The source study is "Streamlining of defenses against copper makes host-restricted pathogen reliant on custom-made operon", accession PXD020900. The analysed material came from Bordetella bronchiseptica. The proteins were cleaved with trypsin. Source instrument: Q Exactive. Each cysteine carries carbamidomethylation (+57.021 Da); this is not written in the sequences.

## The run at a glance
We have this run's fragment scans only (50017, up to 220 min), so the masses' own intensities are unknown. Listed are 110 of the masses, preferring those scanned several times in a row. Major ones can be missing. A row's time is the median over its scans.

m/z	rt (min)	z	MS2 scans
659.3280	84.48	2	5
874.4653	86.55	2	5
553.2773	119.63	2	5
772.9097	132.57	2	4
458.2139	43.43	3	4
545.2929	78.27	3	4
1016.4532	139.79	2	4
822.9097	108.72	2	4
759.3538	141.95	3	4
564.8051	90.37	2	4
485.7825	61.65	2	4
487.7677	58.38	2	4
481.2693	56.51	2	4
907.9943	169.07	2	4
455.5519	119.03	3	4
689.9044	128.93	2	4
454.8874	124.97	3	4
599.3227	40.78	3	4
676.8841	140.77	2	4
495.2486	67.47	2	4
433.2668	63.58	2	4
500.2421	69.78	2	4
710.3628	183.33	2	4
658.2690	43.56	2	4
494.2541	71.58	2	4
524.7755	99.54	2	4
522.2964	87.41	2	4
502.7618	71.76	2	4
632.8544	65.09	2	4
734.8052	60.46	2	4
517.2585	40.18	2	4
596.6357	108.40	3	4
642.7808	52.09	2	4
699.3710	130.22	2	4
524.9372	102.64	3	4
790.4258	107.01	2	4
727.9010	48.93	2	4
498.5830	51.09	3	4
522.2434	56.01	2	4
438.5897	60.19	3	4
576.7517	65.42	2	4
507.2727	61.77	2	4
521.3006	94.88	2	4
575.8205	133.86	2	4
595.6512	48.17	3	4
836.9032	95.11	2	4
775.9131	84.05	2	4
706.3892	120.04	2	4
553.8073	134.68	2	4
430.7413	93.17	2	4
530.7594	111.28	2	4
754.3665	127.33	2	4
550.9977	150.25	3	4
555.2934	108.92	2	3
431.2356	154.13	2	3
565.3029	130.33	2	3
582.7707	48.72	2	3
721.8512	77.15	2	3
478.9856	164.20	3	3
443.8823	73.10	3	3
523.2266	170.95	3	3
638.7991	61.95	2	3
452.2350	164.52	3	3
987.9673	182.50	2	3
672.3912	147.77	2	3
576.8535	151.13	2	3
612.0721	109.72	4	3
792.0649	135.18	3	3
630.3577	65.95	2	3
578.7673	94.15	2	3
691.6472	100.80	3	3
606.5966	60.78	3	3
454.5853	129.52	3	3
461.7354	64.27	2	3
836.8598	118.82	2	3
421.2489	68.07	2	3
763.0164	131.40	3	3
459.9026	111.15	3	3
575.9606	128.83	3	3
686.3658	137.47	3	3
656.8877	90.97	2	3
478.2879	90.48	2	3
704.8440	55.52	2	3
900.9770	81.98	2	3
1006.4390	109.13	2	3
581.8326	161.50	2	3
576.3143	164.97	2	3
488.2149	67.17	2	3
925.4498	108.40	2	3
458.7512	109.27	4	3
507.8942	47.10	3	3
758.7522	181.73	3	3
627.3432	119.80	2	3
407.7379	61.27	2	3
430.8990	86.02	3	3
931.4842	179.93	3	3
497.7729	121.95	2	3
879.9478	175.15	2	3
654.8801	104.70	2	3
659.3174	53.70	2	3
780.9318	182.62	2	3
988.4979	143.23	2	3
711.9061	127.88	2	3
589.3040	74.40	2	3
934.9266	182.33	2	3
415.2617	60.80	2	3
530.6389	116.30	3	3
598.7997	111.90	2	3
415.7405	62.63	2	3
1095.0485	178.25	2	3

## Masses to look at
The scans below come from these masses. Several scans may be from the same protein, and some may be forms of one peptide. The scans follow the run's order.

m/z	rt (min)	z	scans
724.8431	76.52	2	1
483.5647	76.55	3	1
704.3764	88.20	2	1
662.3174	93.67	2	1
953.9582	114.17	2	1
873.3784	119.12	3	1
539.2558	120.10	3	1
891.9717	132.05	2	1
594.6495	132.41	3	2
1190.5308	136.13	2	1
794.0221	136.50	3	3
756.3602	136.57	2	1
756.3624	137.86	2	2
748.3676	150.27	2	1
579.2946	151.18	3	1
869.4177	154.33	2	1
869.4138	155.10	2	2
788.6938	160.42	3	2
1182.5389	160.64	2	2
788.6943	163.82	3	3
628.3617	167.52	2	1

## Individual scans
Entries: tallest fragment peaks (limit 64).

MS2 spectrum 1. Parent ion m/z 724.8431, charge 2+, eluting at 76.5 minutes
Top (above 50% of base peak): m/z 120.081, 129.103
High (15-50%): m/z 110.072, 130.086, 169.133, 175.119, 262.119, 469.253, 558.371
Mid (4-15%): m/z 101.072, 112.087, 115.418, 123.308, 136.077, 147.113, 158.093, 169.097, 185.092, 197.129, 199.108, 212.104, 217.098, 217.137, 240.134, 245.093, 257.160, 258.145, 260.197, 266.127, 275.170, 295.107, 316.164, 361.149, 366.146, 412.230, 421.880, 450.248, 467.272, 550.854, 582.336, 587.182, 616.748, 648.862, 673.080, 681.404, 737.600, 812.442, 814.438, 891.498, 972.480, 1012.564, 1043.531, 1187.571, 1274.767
ID: FNGSACMVIGHQK (confidence 99%)
From: Acetyl-coenzyme A carboxylase carboxyl transferase subunit alpha (accA, Q7WLK8)
Assignments: 120.081 = imm(F); 129.103 = y1-H2O; 469.253 = y4; 110.072 = imm(H); 130.086 = y1-NH3; 262.119 = b2; 147.113 = y1; 812.442 = y7; 258.145 = y2-NH3; 972.480 = y8; 681.404 = y6; 1187.571 = y11; 412.230 = y3; 245.093 = b2-NH3; 275.170 = y2; 257.160 = y2-H2O; 101.072 = imm(Q); 582.336 = y5; 266.127 = internal HQ

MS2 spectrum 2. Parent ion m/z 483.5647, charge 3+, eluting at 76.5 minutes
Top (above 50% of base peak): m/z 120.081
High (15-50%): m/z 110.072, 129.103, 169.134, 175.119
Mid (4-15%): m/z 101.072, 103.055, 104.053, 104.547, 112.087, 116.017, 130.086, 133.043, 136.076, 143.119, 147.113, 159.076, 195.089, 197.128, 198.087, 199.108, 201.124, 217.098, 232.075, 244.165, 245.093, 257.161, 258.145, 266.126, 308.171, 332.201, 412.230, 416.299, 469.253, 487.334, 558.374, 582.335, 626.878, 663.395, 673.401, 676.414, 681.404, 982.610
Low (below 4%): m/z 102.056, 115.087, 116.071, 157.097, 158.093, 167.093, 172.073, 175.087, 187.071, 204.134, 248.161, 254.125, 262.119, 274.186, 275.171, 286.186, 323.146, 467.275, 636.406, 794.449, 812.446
The same neutral mass as scan 1, in a different charge state and at about the same time. Shared peaks include that scan's b2, y1, y2, y3, y4, y5, y6 and y7.
ID: FNGSACMVIGHQK (confidence 99%)
From: Acetyl-coenzyme A carboxylase carboxyl transferase subunit alpha (accA, Q7WLK8)
Assignments: 120.081 = imm(F); 129.103 = y1-H2O; 110.072 = imm(H); 469.253 = y4; 582.335 = y5; 133.043 = imm(C(cam)); 104.053 = imm(M); 681.404 = y6; 147.113 = y1; 101.072 = imm(Q); 130.086 = y1-NH3; 258.145 = y2-NH3; 412.230 = y3; 257.161 = y2-H2O; 245.093 = b2-NH3; 308.171 = internal IGH; 262.119 = b2; 275.171 = y2; 812.446 = y7; 323.146 = internal GHQ

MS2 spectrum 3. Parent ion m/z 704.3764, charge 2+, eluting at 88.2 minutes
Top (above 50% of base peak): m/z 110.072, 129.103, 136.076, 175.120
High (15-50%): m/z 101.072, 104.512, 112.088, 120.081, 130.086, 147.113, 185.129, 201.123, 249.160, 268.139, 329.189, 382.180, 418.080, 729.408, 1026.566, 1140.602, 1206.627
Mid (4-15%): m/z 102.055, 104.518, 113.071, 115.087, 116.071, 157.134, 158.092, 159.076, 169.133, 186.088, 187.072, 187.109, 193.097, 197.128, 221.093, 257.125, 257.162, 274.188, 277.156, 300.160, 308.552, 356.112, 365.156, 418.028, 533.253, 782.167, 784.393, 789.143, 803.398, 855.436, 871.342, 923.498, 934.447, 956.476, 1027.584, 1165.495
ID: (pyro)-QRNPAQANALSVR (confidence 90%)
From: Neutral zinc metallopeptidase (L490_1481, A0ABR4RA51)
Assignments: 175.120 = y1; 268.139 = b2; 1026.566 = y10; 101.072 = imm(Q); 1140.602 = y11; 112.088 = imm(R-NH3); 382.180 = b3; 158.092 = y1-NH3; 257.125 = internal ANA; 257.162 = y2-NH3; 934.447 = b9; 365.156 = b3-NH3; 533.253 = b5-NH3; 274.188 = y2

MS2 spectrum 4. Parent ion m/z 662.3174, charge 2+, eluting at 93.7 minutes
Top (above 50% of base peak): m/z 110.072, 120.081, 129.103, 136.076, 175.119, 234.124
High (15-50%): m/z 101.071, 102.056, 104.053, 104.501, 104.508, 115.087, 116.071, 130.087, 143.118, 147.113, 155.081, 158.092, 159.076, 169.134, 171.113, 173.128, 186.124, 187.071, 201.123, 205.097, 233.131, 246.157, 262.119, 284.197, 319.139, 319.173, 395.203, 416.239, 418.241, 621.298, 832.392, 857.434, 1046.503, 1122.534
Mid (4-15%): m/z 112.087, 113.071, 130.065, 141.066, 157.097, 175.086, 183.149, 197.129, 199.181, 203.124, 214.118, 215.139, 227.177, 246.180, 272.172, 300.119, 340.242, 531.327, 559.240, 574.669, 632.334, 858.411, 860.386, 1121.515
ID: NFGMPRPEGYR (confidence 60%)
From: Acetyl-coenzyme A carboxylase carboxyl transferase subunit alpha (accA, Q7WLK8), if the peptide is right
Assignments: 175.119 = y1; 120.081 = imm(F); 136.076 = imm(Y); 234.124 = a2; 262.119 = b2; 319.139 = b3; 158.092 = y1-NH3; 102.056 = imm(E); 104.053 = imm(M); 621.298 = y5; 395.203 = y3; 112.087 = imm(R-NH3)

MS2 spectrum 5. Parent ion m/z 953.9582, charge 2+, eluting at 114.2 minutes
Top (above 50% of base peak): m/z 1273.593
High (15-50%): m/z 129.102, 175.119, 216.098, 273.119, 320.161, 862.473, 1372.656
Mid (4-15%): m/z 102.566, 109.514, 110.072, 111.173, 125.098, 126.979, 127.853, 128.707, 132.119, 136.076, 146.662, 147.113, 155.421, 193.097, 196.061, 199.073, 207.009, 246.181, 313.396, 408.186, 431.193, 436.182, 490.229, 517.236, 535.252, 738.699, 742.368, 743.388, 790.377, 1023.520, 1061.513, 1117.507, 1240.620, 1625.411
ID: SQGYVVPDAFTHGSSAQR (confidence 90%)
From: Neutral zinc metallopeptidase (L490_1481, A0ABR4RA51)
Assignments: 1273.593 = y12; 273.119 = b3; 216.098 = b2; 175.119 = y1; 320.161 = internal GYV; 1372.656 = y13; 136.076 = imm(Y); 535.252 = b5; 110.072 = imm(H); 436.182 = b4; 1061.513 = y10; 408.186 = a4; 517.236 = b5-H2O; 742.368 = y7; 199.073 = b2-NH3; 431.193 = internal PDAF

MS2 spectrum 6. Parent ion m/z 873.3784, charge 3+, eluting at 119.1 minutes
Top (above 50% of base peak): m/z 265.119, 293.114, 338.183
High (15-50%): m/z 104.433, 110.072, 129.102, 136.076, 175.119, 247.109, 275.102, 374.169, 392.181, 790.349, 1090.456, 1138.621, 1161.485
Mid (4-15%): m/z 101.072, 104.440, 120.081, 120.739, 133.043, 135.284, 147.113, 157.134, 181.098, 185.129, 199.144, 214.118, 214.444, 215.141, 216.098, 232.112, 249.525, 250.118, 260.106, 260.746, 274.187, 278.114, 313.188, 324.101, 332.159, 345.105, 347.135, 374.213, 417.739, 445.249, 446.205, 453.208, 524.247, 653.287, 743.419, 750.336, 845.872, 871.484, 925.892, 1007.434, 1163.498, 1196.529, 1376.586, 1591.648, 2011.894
ID: EYVVNYCVSQSQAGQDHEADYR (confidence 99%)
From: diguanylate cyclase (L490_2603, A0ABR4RE12)
Assignments: 338.183 = y2; 293.114 = b2; 265.119 = a2; 136.076 = imm(Y); 175.119 = y1; 374.169 = b3-H2O; 110.072 = imm(H); 392.181 = b3; 275.102 = b2-H2O; 790.349 = y6; 1161.485 = y10; 1090.456 = y9; 214.118 = internal VN; 250.118 = internal NY-CO; 653.287 = y5; 925.892 = y16^2+; 1376.586 = y12; 216.098 = internal SQ; 1163.498 = y20^2+; 133.043 = imm(C(cam)); 101.072 = imm(Q); 845.872 = y15^2+; 324.101 = internal YC; 199.144 = internal VV; 313.188 = internal VVN; 278.114 = internal NY; 453.208 = y3; 524.247 = y4; 1007.434 = y17^2+; 260.106 = internal CV; 232.112 = internal CV-CO; 750.336 = b6-H2O

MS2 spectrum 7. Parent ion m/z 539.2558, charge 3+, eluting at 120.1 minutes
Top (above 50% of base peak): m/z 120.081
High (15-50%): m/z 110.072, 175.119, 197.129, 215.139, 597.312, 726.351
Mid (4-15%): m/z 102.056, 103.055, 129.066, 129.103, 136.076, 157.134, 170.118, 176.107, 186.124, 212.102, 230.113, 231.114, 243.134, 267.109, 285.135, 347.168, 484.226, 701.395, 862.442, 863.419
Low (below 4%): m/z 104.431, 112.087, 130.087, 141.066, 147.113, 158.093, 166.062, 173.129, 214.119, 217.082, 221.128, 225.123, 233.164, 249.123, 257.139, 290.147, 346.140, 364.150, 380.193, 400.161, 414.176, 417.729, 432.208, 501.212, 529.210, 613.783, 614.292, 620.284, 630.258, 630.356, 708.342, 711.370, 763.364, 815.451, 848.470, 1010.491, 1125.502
ID: EIFTDFHELHGDR (confidence 99%)
From: Acetyl-coenzyme A carboxylase carboxyl transferase subunit alpha (accA, Q7WLK8)
Assignments: 120.081 = imm(F); 215.139 = a2; 110.072 = imm(H); 175.119 = y1; 726.351 = y6; 597.312 = y5; 484.226 = y4; 347.168 = y3; 863.419 = y7; 102.056 = a1; 285.135 = internal FH; 267.109 = internal HE; 243.134 = b2; 231.114 = internal FT-H2O; 221.128 = internal FT-CO; 346.140 = internal FTD-H2O; 249.123 = internal FT; 364.150 = internal FTD; 400.161 = internal DFH; 432.208 = y7^2+; 708.342 = y6-H2O; 257.139 = internal FH-CO; 414.176 = internal FHE; 158.093 = y1-NH3; 1125.502 = y9; 1010.491 = y8; 217.082 = internal TD; 501.212 = internal TDFH; 613.783 = y10^2+; 225.123 = b2-H2O; 290.147 = y2; 380.193 = internal HEL; 112.087 = imm(R-NH3)

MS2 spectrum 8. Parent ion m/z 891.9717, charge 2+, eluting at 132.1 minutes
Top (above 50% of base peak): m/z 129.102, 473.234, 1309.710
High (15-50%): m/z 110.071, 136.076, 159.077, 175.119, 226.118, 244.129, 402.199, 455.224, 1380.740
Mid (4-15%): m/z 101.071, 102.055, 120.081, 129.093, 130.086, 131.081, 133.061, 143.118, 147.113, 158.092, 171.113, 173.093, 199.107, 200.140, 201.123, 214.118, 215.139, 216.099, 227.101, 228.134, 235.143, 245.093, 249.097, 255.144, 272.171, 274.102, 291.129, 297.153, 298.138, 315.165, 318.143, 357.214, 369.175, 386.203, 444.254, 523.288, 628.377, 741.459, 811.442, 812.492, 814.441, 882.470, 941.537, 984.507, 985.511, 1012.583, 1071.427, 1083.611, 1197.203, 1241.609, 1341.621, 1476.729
ID: SADKAPEAAEALAITAPR with an M+1 precursor (confidence 99%)
From: Acetyl-coenzyme A carboxylase carboxyl transferase subunit alpha (accA, Q7WLK8)
Assignments: 1309.710 = y13; 473.234 = b5; 455.224 = b5-H2O; 175.119 = y1; 244.129 = internal DK; 402.199 = b4; 159.077 = b2; 1380.740 = y14; 315.165 = internal ADK; 812.492 = y8; 274.102 = b3; 1083.611 = y11; 882.470 = precursor-H2O^2+; 215.139 = internal IT; 444.254 = y4; 200.140 = internal KA; 941.537 = y9; 227.101 = internal PE; 1012.583 = y10; 298.138 = internal APE; 131.081 = a2; 255.144 = y2-NH3; 386.203 = internal ADKA; 173.093 = internal TA; 357.214 = internal AITA; 369.175 = internal APEA; 199.107 = internal PE-CO; 272.171 = y2; 628.377 = y6; 741.459 = y7; 158.092 = y1-NH3; 102.055 = imm(E)

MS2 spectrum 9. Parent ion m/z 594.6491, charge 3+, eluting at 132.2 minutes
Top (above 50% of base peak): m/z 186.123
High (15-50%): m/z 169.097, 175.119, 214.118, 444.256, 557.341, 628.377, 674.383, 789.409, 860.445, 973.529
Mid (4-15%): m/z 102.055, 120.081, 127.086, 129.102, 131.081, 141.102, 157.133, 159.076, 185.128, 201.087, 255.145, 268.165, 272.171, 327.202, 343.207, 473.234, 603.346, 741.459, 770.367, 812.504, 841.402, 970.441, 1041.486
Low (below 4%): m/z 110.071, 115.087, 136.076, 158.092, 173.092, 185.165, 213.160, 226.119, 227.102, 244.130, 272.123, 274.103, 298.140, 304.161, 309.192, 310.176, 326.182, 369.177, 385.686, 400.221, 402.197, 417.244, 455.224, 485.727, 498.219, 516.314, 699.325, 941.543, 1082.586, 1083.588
ID: SADKAPEAAEALAITAPR (confidence 99%)
From: Acetyl-coenzyme A carboxylase carboxyl transferase subunit alpha (accA, Q7WLK8)
Assignments: 214.118 = y4-NH3^2+; 628.377 = y6; 557.341 = y5; 444.256 = y4; 175.119 = y1; 255.145 = y2-NH3; 102.055 = imm(E); 841.402 = b9; 741.459 = y7; 343.207 = y3; 159.076 = b2; 770.367 = b8; 272.171 = y2; 1041.486 = b11; 812.504 = y8; 131.081 = a2; 970.441 = b10; 473.234 = b5; 272.123 = internal EAA; 699.325 = b7; 298.140 = internal APE; 385.686 = b8^2+; 485.727 = b10^2+; 455.224 = b5-H2O; 326.182 = y3-NH3; 941.543 = y9; 498.219 = internal PEAAE; 158.092 = y1-NH3; 274.103 = b3; 369.177 = internal APEA; 402.197 = b4
Looks chimeric with: NVLADASVIER/2 at m/z 593.82, with 304.161 = y2; 327.202 = b3; 417.244 = y3; 516.314 = y4; 603.346 = y5; 674.383 = y6; 789.409 = y7; 860.445 = y8; 973.529 = y9

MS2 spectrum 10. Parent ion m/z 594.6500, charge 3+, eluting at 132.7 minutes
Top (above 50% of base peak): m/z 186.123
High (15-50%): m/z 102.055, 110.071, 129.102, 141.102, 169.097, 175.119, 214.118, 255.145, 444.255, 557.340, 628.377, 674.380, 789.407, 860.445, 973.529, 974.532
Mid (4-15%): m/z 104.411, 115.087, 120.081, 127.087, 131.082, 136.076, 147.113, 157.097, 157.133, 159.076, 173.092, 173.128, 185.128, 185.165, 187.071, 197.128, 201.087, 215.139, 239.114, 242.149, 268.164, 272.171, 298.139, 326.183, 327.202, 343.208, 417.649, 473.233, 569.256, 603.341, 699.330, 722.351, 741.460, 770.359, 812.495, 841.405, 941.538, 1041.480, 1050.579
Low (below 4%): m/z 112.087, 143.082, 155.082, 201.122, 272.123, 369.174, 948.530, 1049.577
The same precursor as scan 9. The peaks in common include scan 9's y2, y3, y4, y5, y6, y7, y8 and y9.
ID: SADKAPEAAEALAITAPR (confidence 99%)
From: Acetyl-coenzyme A carboxylase carboxyl transferase subunit alpha (accA, Q7WLK8)
Assignments: 214.118 = y4-NH3^2+; 628.377 = y6; 175.119 = y1; 444.255 = y4; 557.340 = y5; 255.145 = y2-NH3; 102.055 = imm(E); 343.208 = y3; 159.076 = b2; 741.460 = y7; 841.405 = b9; 473.233 = b5; 131.082 = a2; 272.171 = y2; 770.359 = b8; 1041.480 = b11; 699.330 = b7; 298.139 = internal APE; 812.495 = y8; 569.256 = internal PEAAEA; 326.183 = y3-NH3; 941.538 = y9; 272.123 = internal EAA; 112.087 = imm(R-NH3); 369.174 = internal APEA
Looks chimeric with: NVLADASVIER/2 at m/z 593.82, with 327.202 = b3; 603.341 = y5; 674.380 = y6; 789.407 = y7; 860.445 = y8; 973.529 = y9

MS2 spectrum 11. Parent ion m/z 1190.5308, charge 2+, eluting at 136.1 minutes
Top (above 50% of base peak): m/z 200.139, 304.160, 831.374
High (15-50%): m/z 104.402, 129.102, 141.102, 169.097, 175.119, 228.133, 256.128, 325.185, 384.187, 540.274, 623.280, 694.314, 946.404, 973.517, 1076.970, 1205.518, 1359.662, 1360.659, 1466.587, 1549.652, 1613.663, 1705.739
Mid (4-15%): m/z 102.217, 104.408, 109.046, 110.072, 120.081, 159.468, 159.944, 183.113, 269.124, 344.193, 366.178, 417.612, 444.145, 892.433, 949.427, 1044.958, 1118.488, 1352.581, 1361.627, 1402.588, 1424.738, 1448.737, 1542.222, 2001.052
ID: NLPASQGVFNM(ox)SATDHAGFDER (confidence 99%)
From: Oligopeptide ABC transporter, oligopeptide-binding protein (L490_3575, A0ABR4RJC3)
Assignments: 304.160 = y2; 831.374 = y7; 200.139 = a2; 175.119 = y1; 694.314 = y6; 1076.970 = y20^2+; 623.280 = y5; 256.128 = internal PAS; 228.133 = b2; 1205.518 = y11; 169.097 = internal PA; 325.185 = b3; 141.102 = internal PA-CO; 384.187 = internal PASQ; 1466.587 = y13; 540.274 = internal PASQGV; 946.404 = y8; 1613.663 = y14; 110.072 = imm(H); 120.081 = imm(F); 1118.488 = y10; 1402.588 = y13-CH4SO

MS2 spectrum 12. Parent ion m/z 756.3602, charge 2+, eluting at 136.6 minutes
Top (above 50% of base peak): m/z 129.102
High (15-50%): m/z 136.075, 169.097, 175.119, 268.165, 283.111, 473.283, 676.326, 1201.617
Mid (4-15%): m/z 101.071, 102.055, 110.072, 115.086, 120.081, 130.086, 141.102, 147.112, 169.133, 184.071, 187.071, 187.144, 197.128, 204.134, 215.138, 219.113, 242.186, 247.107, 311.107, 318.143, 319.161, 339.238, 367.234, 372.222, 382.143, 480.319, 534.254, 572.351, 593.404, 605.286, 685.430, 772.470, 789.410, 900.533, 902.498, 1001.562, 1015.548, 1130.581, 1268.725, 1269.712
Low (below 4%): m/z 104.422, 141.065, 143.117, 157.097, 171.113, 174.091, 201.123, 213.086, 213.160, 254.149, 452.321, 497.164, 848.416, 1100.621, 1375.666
ID: M(ox)YADDQSIVGGLAR (confidence 99%)
From: Acetyl-coenzyme A carboxylase carboxyl transferase subunit alpha (accA, Q7WLK8)
Assignments: 283.111 = a2; 175.119 = y1; 136.075 = imm(Y); 473.283 = y5; 1201.617 = y12; 572.351 = y6; 1130.581 = y11; 772.470 = y8; 311.107 = b2; 900.533 = y9; 685.430 = y7; 382.143 = b3; 318.143 = b3-CH4SO; 247.107 = b2-CH4SO; 1015.548 = y10; 101.071 = imm(Q); 497.164 = b4
Looks chimeric with: LKPAVVLLAAGSADGK/2 at m/z 755.45, with 147.112 = y1; 204.134 = y2; 242.186 = b2; 319.161 = y3; 339.238 = b3; 534.254 = y6; 605.286 = y7; 676.326 = y8; 789.410 = y9; 902.498 = y10; 1001.562 = y11; 1268.725 = y14

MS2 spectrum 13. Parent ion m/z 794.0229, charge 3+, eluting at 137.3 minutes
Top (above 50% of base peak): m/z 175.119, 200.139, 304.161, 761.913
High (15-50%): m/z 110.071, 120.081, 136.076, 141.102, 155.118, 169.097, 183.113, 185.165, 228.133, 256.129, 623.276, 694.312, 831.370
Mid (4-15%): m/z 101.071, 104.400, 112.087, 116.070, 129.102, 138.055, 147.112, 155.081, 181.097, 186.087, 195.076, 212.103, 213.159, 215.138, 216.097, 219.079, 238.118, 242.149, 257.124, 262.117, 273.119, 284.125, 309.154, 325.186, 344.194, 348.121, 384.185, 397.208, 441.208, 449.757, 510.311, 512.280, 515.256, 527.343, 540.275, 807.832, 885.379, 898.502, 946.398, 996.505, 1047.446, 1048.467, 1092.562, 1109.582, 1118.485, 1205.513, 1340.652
The same neutral mass as scan 11, in a different charge state. The peaks in common include scan 11's y1, y2, y5, y6, y7, y8, y10 and y11.
ID: NLPASQGVFNM(ox)SATDHAGFDER (confidence 99%)
From: Oligopeptide ABC transporter, oligopeptide-binding protein (L490_3575, A0ABR4RJC3)
Assignments: 200.139 = a2; 304.161 = y2; 175.119 = y1; 141.102 = internal PA-CO; 169.097 = internal PA; 831.370 = y7; 120.081 = imm(F); 694.312 = y6; 110.071 = imm(H); 228.133 = b2; 256.129 = internal PAS; 623.276 = y5; 1205.513 = y11; 216.097 = internal SQ; 273.119 = internal SQG; 441.208 = internal PASQG; 384.185 = internal PASQ; 101.071 = imm(Q); 238.118 = internal PAS-H2O; 186.087 = internal QG; 1047.446 = y9; 540.275 = internal PASQGV; 112.087 = imm(R-NH3); 1118.485 = y10; 325.186 = b3; 262.117 = internal FN; 946.398 = y8; 885.379 = y16^2+

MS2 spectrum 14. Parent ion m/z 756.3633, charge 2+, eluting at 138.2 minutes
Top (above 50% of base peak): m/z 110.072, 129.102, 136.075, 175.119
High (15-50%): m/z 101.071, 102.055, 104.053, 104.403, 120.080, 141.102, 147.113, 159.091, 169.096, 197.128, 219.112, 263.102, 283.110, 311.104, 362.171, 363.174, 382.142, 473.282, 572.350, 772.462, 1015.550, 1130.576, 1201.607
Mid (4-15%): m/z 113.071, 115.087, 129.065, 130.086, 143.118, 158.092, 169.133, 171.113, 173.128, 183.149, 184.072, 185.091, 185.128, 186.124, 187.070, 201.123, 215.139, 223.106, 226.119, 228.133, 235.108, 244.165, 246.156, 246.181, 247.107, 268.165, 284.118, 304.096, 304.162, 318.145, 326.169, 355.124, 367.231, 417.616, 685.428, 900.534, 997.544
Same precursor as scan 12, but 2 min later. Recurring here: that scan's y5, y6, y7, y8, y9, y10, y11 and y12.
ID: M(ox)YADDQSIVGGLAR (confidence 99%)
From: Acetyl-coenzyme A carboxylase carboxyl transferase subunit alpha (accA, Q7WLK8)
Assignments: 175.119 = y1; 136.075 = imm(Y); 283.110 = a2; 104.053 = imm(M); 473.282 = y5; 572.350 = y6; 311.104 = b2; 772.462 = y8; 1130.576 = y11; 382.142 = b3; 1201.607 = y12; 1015.550 = y10; 101.071 = imm(Q); 158.092 = y1-NH3; 685.428 = y7; 318.145 = b3-CH4SO; 247.107 = b2-CH4SO; 246.156 = y2; 900.534 = y9; 228.133 = internal GGL; 997.544 = y10-H2O

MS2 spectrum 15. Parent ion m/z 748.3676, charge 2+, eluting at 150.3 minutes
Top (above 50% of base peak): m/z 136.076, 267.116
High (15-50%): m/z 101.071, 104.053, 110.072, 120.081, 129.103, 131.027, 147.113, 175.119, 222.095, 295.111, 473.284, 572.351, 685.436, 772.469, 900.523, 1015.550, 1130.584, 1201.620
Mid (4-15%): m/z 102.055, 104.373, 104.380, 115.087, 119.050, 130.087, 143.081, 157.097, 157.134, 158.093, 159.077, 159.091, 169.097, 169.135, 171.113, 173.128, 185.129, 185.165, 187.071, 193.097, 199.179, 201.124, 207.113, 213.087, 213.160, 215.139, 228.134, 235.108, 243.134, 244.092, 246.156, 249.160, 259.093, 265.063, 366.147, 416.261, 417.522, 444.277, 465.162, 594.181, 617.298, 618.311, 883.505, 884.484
Against scan 12, this peptide measures about 15.99 Da lighter. Shared peaks include that scan's y5, y6, y7, y8, y9, y10, y11 and y12.
ID: MYADDQSIVGGLAR (confidence 99%)
From: Acetyl-coenzyme A carboxylase carboxyl transferase subunit alpha (accA, Q7WLK8)
Assignments: 267.116 = a2; 136.076 = imm(Y); 1201.620 = y12; 175.119 = y1; 473.284 = y5; 772.469 = y8; 572.351 = y6; 129.103 = internal VG-CO; 104.053 = imm(M); 900.523 = y9; 101.071 = imm(Q); 1130.584 = y11; 295.111 = b2; 1015.550 = y10; 685.436 = y7; 207.113 = internal YA-CO; 187.071 = internal AD; 201.124 = internal SI; 244.092 = internal DQ; 416.261 = y4; 158.093 = y1-NH3; 883.505 = y9-NH3; 366.147 = b3; 246.156 = y2; 235.108 = internal YA; 173.128 = internal SI-CO; 185.165 = internal IV-CO; 159.077 = internal AD-CO; 228.134 = internal GGL; 465.162 = internal YADD; 157.097 = internal VG; 171.113 = internal GL; 185.129 = internal LA; 213.160 = internal IV; 157.134 = internal LA-CO

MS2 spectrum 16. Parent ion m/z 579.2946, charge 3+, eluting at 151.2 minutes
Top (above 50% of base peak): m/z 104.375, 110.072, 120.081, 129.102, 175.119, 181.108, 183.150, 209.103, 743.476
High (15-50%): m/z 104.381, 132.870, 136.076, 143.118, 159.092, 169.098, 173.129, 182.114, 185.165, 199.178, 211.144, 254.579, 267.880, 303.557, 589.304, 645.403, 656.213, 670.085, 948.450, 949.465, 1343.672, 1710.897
ID: no confident match

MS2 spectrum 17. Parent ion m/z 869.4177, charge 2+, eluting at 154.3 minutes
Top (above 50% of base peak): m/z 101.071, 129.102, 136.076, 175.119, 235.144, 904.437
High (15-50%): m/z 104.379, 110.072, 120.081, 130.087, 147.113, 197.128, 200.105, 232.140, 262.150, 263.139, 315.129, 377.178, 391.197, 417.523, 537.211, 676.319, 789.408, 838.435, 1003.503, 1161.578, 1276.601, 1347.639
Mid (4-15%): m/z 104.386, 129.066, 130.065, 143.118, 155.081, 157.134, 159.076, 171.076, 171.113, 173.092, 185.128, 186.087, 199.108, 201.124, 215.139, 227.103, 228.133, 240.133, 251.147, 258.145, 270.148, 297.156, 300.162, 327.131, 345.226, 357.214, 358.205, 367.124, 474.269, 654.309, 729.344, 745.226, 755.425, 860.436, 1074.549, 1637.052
ID: YVQADSAVDISDEIGR (confidence 99%)
From: Acetyl-coenzyme A carboxylase carboxyl transferase subunit alpha (accA, Q7WLK8)
Assignments: 136.076 = imm(Y); 235.144 = a2; 175.119 = y1; 101.071 = imm(Q); 904.437 = y8; 1347.639 = y13; 789.408 = y7; 1161.578 = y11; 1276.601 = y12; 263.139 = b2; 676.319 = y6; 232.140 = y2; 1003.503 = y9; 315.129 = internal QAD; 391.197 = b3; 200.105 = internal QA; 201.124 = internal IS; 1074.549 = y10; 228.133 = internal VQ; 474.269 = y4; 345.226 = y3; 729.344 = y14-H2O^2+; 171.113 = internal AV; 143.118 = internal AV-CO; 159.076 = internal SA; 240.133 = internal SAV-H2O; 258.145 = internal SAV

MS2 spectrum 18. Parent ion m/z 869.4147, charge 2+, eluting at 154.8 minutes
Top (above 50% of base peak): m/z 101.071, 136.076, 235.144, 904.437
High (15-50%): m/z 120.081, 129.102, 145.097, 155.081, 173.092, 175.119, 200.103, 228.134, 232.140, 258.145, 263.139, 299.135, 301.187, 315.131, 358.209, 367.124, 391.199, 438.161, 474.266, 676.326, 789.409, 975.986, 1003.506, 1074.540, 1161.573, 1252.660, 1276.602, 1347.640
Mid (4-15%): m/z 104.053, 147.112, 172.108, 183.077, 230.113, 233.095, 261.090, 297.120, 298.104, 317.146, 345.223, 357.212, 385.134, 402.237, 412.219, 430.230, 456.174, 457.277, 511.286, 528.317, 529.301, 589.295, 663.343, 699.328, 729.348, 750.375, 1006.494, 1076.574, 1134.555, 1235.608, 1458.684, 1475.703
Same precursor as scan 17. Recurring here: scan 17's y6, y7, y8, y9, y10, y11, y12 and y13.
ID: YVQADSAVDISDEIGR (confidence 99%)
From: Acetyl-coenzyme A carboxylase carboxyl transferase subunit alpha (accA, Q7WLK8)
Assignments: 136.076 = imm(Y); 235.144 = a2; 101.071 = imm(Q); 904.437 = y8; 1347.640 = y13; 789.409 = y7; 1003.506 = y9; 1161.573 = y11; 1276.602 = y12; 676.326 = y6; 263.139 = b2; 391.199 = b3; 474.266 = y4; 1074.540 = y10; 175.119 = y1; 232.140 = y2; 200.103 = internal QA; 315.131 = internal QAD; 258.145 = internal SAV; 228.134 = internal VQ; 1475.703 = y14; 345.223 = y3; 729.348 = y14-H2O^2+; 172.108 = internal QA-CO; 589.295 = y5

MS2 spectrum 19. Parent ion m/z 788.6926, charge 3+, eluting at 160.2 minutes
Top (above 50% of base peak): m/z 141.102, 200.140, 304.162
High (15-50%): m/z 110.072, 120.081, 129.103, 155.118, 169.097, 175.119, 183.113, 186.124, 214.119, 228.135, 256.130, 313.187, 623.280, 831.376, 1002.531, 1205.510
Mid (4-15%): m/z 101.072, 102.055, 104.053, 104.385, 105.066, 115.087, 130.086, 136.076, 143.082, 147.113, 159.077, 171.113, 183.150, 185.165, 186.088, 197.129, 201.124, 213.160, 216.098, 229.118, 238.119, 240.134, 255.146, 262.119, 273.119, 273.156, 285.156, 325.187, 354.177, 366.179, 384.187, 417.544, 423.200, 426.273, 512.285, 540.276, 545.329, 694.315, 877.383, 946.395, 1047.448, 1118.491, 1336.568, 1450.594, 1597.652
Against scan 13, the neutral mass is about 15.99 Da lighter. Recurring here: that scan's y2, y5, y6, y7, y8, y9, y10 and y11. Shifted by that mass, divided by the ion's charge: that scan's y16^2+ to 877.383.
ID: NLPASQGVFNMSATDHAGFDER (confidence 99%)
From: Oligopeptide ABC transporter, oligopeptide-binding protein (L490_3575, A0ABR4RJC3)
Assignments: 200.140 = a2; 304.162 = y2; 141.102 = internal PA-CO; 169.097 = internal PA; 120.081 = imm(F); 175.119 = y1; 831.376 = y7; 110.072 = imm(H); 256.130 = internal PAS; 1205.510 = y11; 623.280 = y5; 228.135 = b2; 1047.448 = y9; 694.315 = y6; 216.098 = internal SQ; 1450.594 = y13; 101.072 = imm(Q); 262.119 = internal FN; 1118.491 = y10; 1597.652 = y14; 238.119 = internal PAS-H2O; 104.053 = imm(M); 273.119 = internal SQG; 540.276 = internal PASQGV; 384.187 = internal PASQ; 159.077 = internal AS; 325.187 = b3; 186.088 = internal QG; 946.395 = y8; 877.383 = y16^2+; 1336.568 = y12; 102.055 = imm(E); 285.156 = internal QGV

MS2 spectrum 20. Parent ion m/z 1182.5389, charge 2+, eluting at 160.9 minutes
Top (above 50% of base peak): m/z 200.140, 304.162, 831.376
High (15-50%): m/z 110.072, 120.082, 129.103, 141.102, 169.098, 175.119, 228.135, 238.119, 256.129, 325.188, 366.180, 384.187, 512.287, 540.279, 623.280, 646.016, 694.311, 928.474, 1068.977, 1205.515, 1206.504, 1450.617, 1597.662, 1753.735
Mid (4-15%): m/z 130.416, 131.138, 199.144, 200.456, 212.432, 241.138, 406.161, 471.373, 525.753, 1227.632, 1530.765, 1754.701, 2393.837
Same neutral mass as scan 19, in a different charge state. Shared peaks include scan 19's y1, y2, y5, y6, y7, y11, y13 and y14.
ID: NLPASQGVFNMSATDHAGFDER (confidence 99%)
From: Oligopeptide ABC transporter, oligopeptide-binding protein (L490_3575, A0ABR4RJC3)
Assignments: 304.162 = y2; 831.376 = y7; 200.140 = a2; 175.119 = y1; 1597.662 = y14; 169.098 = internal PA; 256.129 = internal PAS; 1068.977 = y20^2+; 228.135 = b2; 623.280 = y5; 1205.515 = y11; 141.102 = internal PA-CO; 384.187 = internal PASQ; 540.279 = internal PASQGV; 1450.617 = y13; 238.119 = internal PAS-H2O; 325.188 = b3; 694.311 = y6; 120.082 = imm(F); 110.072 = imm(H)

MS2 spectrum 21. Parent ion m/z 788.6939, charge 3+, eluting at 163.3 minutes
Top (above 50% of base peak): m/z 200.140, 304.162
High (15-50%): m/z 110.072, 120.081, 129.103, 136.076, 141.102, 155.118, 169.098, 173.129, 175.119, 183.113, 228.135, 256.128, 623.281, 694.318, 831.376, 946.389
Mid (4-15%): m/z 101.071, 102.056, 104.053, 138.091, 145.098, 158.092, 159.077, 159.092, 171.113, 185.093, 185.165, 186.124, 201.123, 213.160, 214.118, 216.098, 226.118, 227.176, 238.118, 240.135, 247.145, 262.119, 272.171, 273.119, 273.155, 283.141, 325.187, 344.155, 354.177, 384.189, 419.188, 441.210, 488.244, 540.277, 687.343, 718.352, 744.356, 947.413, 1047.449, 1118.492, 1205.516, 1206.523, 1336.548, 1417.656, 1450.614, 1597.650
The same neutral mass as scan 20, in a different charge state, but 2 min later. The peaks in common include scan 20's y1, y2, y5, y6, y7, y11, y13 and y14.
ID: NLPASQGVFNMSATDHAGFDER (confidence 99%)
From: Oligopeptide ABC transporter, oligopeptide-binding protein (L490_3575, A0ABR4RJC3)
Assignments: 200.140 = a2; 304.162 = y2; 169.098 = internal PA; 141.102 = internal PA-CO; 120.081 = imm(F); 175.119 = y1; 831.376 = y7; 228.135 = b2; 694.318 = y6; 110.072 = imm(H); 256.128 = internal PAS; 946.389 = y8; 623.281 = y5; 1047.449 = y9; 1206.523 = y11 isotope; 1205.516 = y11; 1597.650 = y14; 247.145 = internal VF; 1118.492 = y10; 216.098 = internal SQ; 273.119 = internal SQG; 101.071 = imm(Q); 325.187 = b3; 384.189 = internal PASQ; 104.053 = imm(M); 1336.548 = y12; 441.210 = internal PASQG; 262.119 = internal FN; 102.056 = imm(E); 540.277 = internal PASQGV; 419.188 = y3; 344.155 = internal ASQG; 1450.614 = y13; 158.092 = y1-NH3; 238.118 = internal PAS-H2O; 159.077 = internal AS

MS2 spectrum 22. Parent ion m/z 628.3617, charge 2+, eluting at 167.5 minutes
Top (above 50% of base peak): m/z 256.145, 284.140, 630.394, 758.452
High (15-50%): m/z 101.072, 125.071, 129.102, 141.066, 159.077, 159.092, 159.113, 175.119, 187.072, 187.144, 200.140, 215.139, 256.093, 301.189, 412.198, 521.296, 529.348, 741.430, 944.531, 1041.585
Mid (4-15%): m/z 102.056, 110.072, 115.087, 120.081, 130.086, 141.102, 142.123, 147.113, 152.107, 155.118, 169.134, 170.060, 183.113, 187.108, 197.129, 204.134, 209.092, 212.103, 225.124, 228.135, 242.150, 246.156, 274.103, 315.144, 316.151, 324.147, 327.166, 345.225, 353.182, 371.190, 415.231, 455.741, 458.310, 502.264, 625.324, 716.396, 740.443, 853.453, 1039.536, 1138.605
ID: LTPWQTALVAR (confidence 99%)
From: Acetyl-coenzyme A carboxylase carboxyl transferase subunit alpha (accA, Q7WLK8)
Assignments: 758.452 = y7; 630.394 = y6; 1041.585 = y9; 944.531 = y8; 159.092 = imm(W); 187.144 = a2; 215.139 = b2; 529.348 = y5; 521.296 = y9^2+; 175.119 = y1; 412.198 = internal PWQ; 101.072 = imm(Q); 741.430 = y7-NH3; 458.310 = y4; 197.129 = b2-H2O; 246.156 = y2; 740.443 = y7-H2O; 345.225 = y3

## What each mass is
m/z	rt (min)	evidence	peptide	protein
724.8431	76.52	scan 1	FNGSACMVIGHQK	accA
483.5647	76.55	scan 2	FNGSACMVIGHQK	accA
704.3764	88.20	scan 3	(pyro)-QRNPAQANALSVR	Neutral zinc metallopeptidase (A0ABR4RA51)
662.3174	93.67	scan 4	NFGMPRPEGYR (uncertain)	accA, if the peptide is right
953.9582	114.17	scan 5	SQGYVVPDAFTHGSSAQR	Neutral zinc metallopeptidase (A0ABR4RA51)
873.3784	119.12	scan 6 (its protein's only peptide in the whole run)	EYVVNYCVSQSQAGQDHEADYR	diguanylate cyclase (A0ABR4RE12) (rests on one peptide)
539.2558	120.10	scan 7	EIFTDFHELHGDR	accA
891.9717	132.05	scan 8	SADKAPEAAEALAITAPR with an M+1 precursor	accA
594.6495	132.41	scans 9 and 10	SADKAPEAAEALAITAPR	accA
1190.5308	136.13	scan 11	NLPASQGVFNM(ox)SATDHAGFDER	Oligopeptide ABC transporter, oligopeptide-binding protein (A0ABR4RJC3)
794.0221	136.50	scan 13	NLPASQGVFNM(ox)SATDHAGFDER	Oligopeptide ABC transporter, oligopeptide-binding protein (A0ABR4RJC3)
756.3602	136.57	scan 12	M(ox)YADDQSIVGGLAR	accA
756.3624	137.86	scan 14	M(ox)YADDQSIVGGLAR	accA
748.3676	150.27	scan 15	MYADDQSIVGGLAR	accA
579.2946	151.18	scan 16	unlabelled	-
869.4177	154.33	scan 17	YVQADSAVDISDEIGR	accA
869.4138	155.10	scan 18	YVQADSAVDISDEIGR	accA
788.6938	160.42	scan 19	NLPASQGVFNMSATDHAGFDER	Oligopeptide ABC transporter, oligopeptide-binding protein (A0ABR4RJC3)
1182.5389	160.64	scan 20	NLPASQGVFNMSATDHAGFDER	Oligopeptide ABC transporter, oligopeptide-binding protein (A0ABR4RJC3)
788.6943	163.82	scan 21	NLPASQGVFNMSATDHAGFDER	Oligopeptide ABC transporter, oligopeptide-binding protein (A0ABR4RJC3)
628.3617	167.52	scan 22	LTPWQTALVAR	accA

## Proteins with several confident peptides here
- Scans 1, 2, 7, 8, 9, 10, 12, 14, 15, 17, 18 and 22: 6 peptides of Acetyl-coenzyme A carboxylase carboxyl transferase subunit alpha (accA, Q7WLK8). These scans cover residues 24-39, 55-65, 78-117 and 237-254 of its 321 residues. Scan 4 may belong here too.
- Scans 3 and 5: 2 peptides of Neutral zinc metallopeptidase (L490_1481, A0ABR4RA51). These scans cover residues 183-195 and 242-259 of its 283 residues.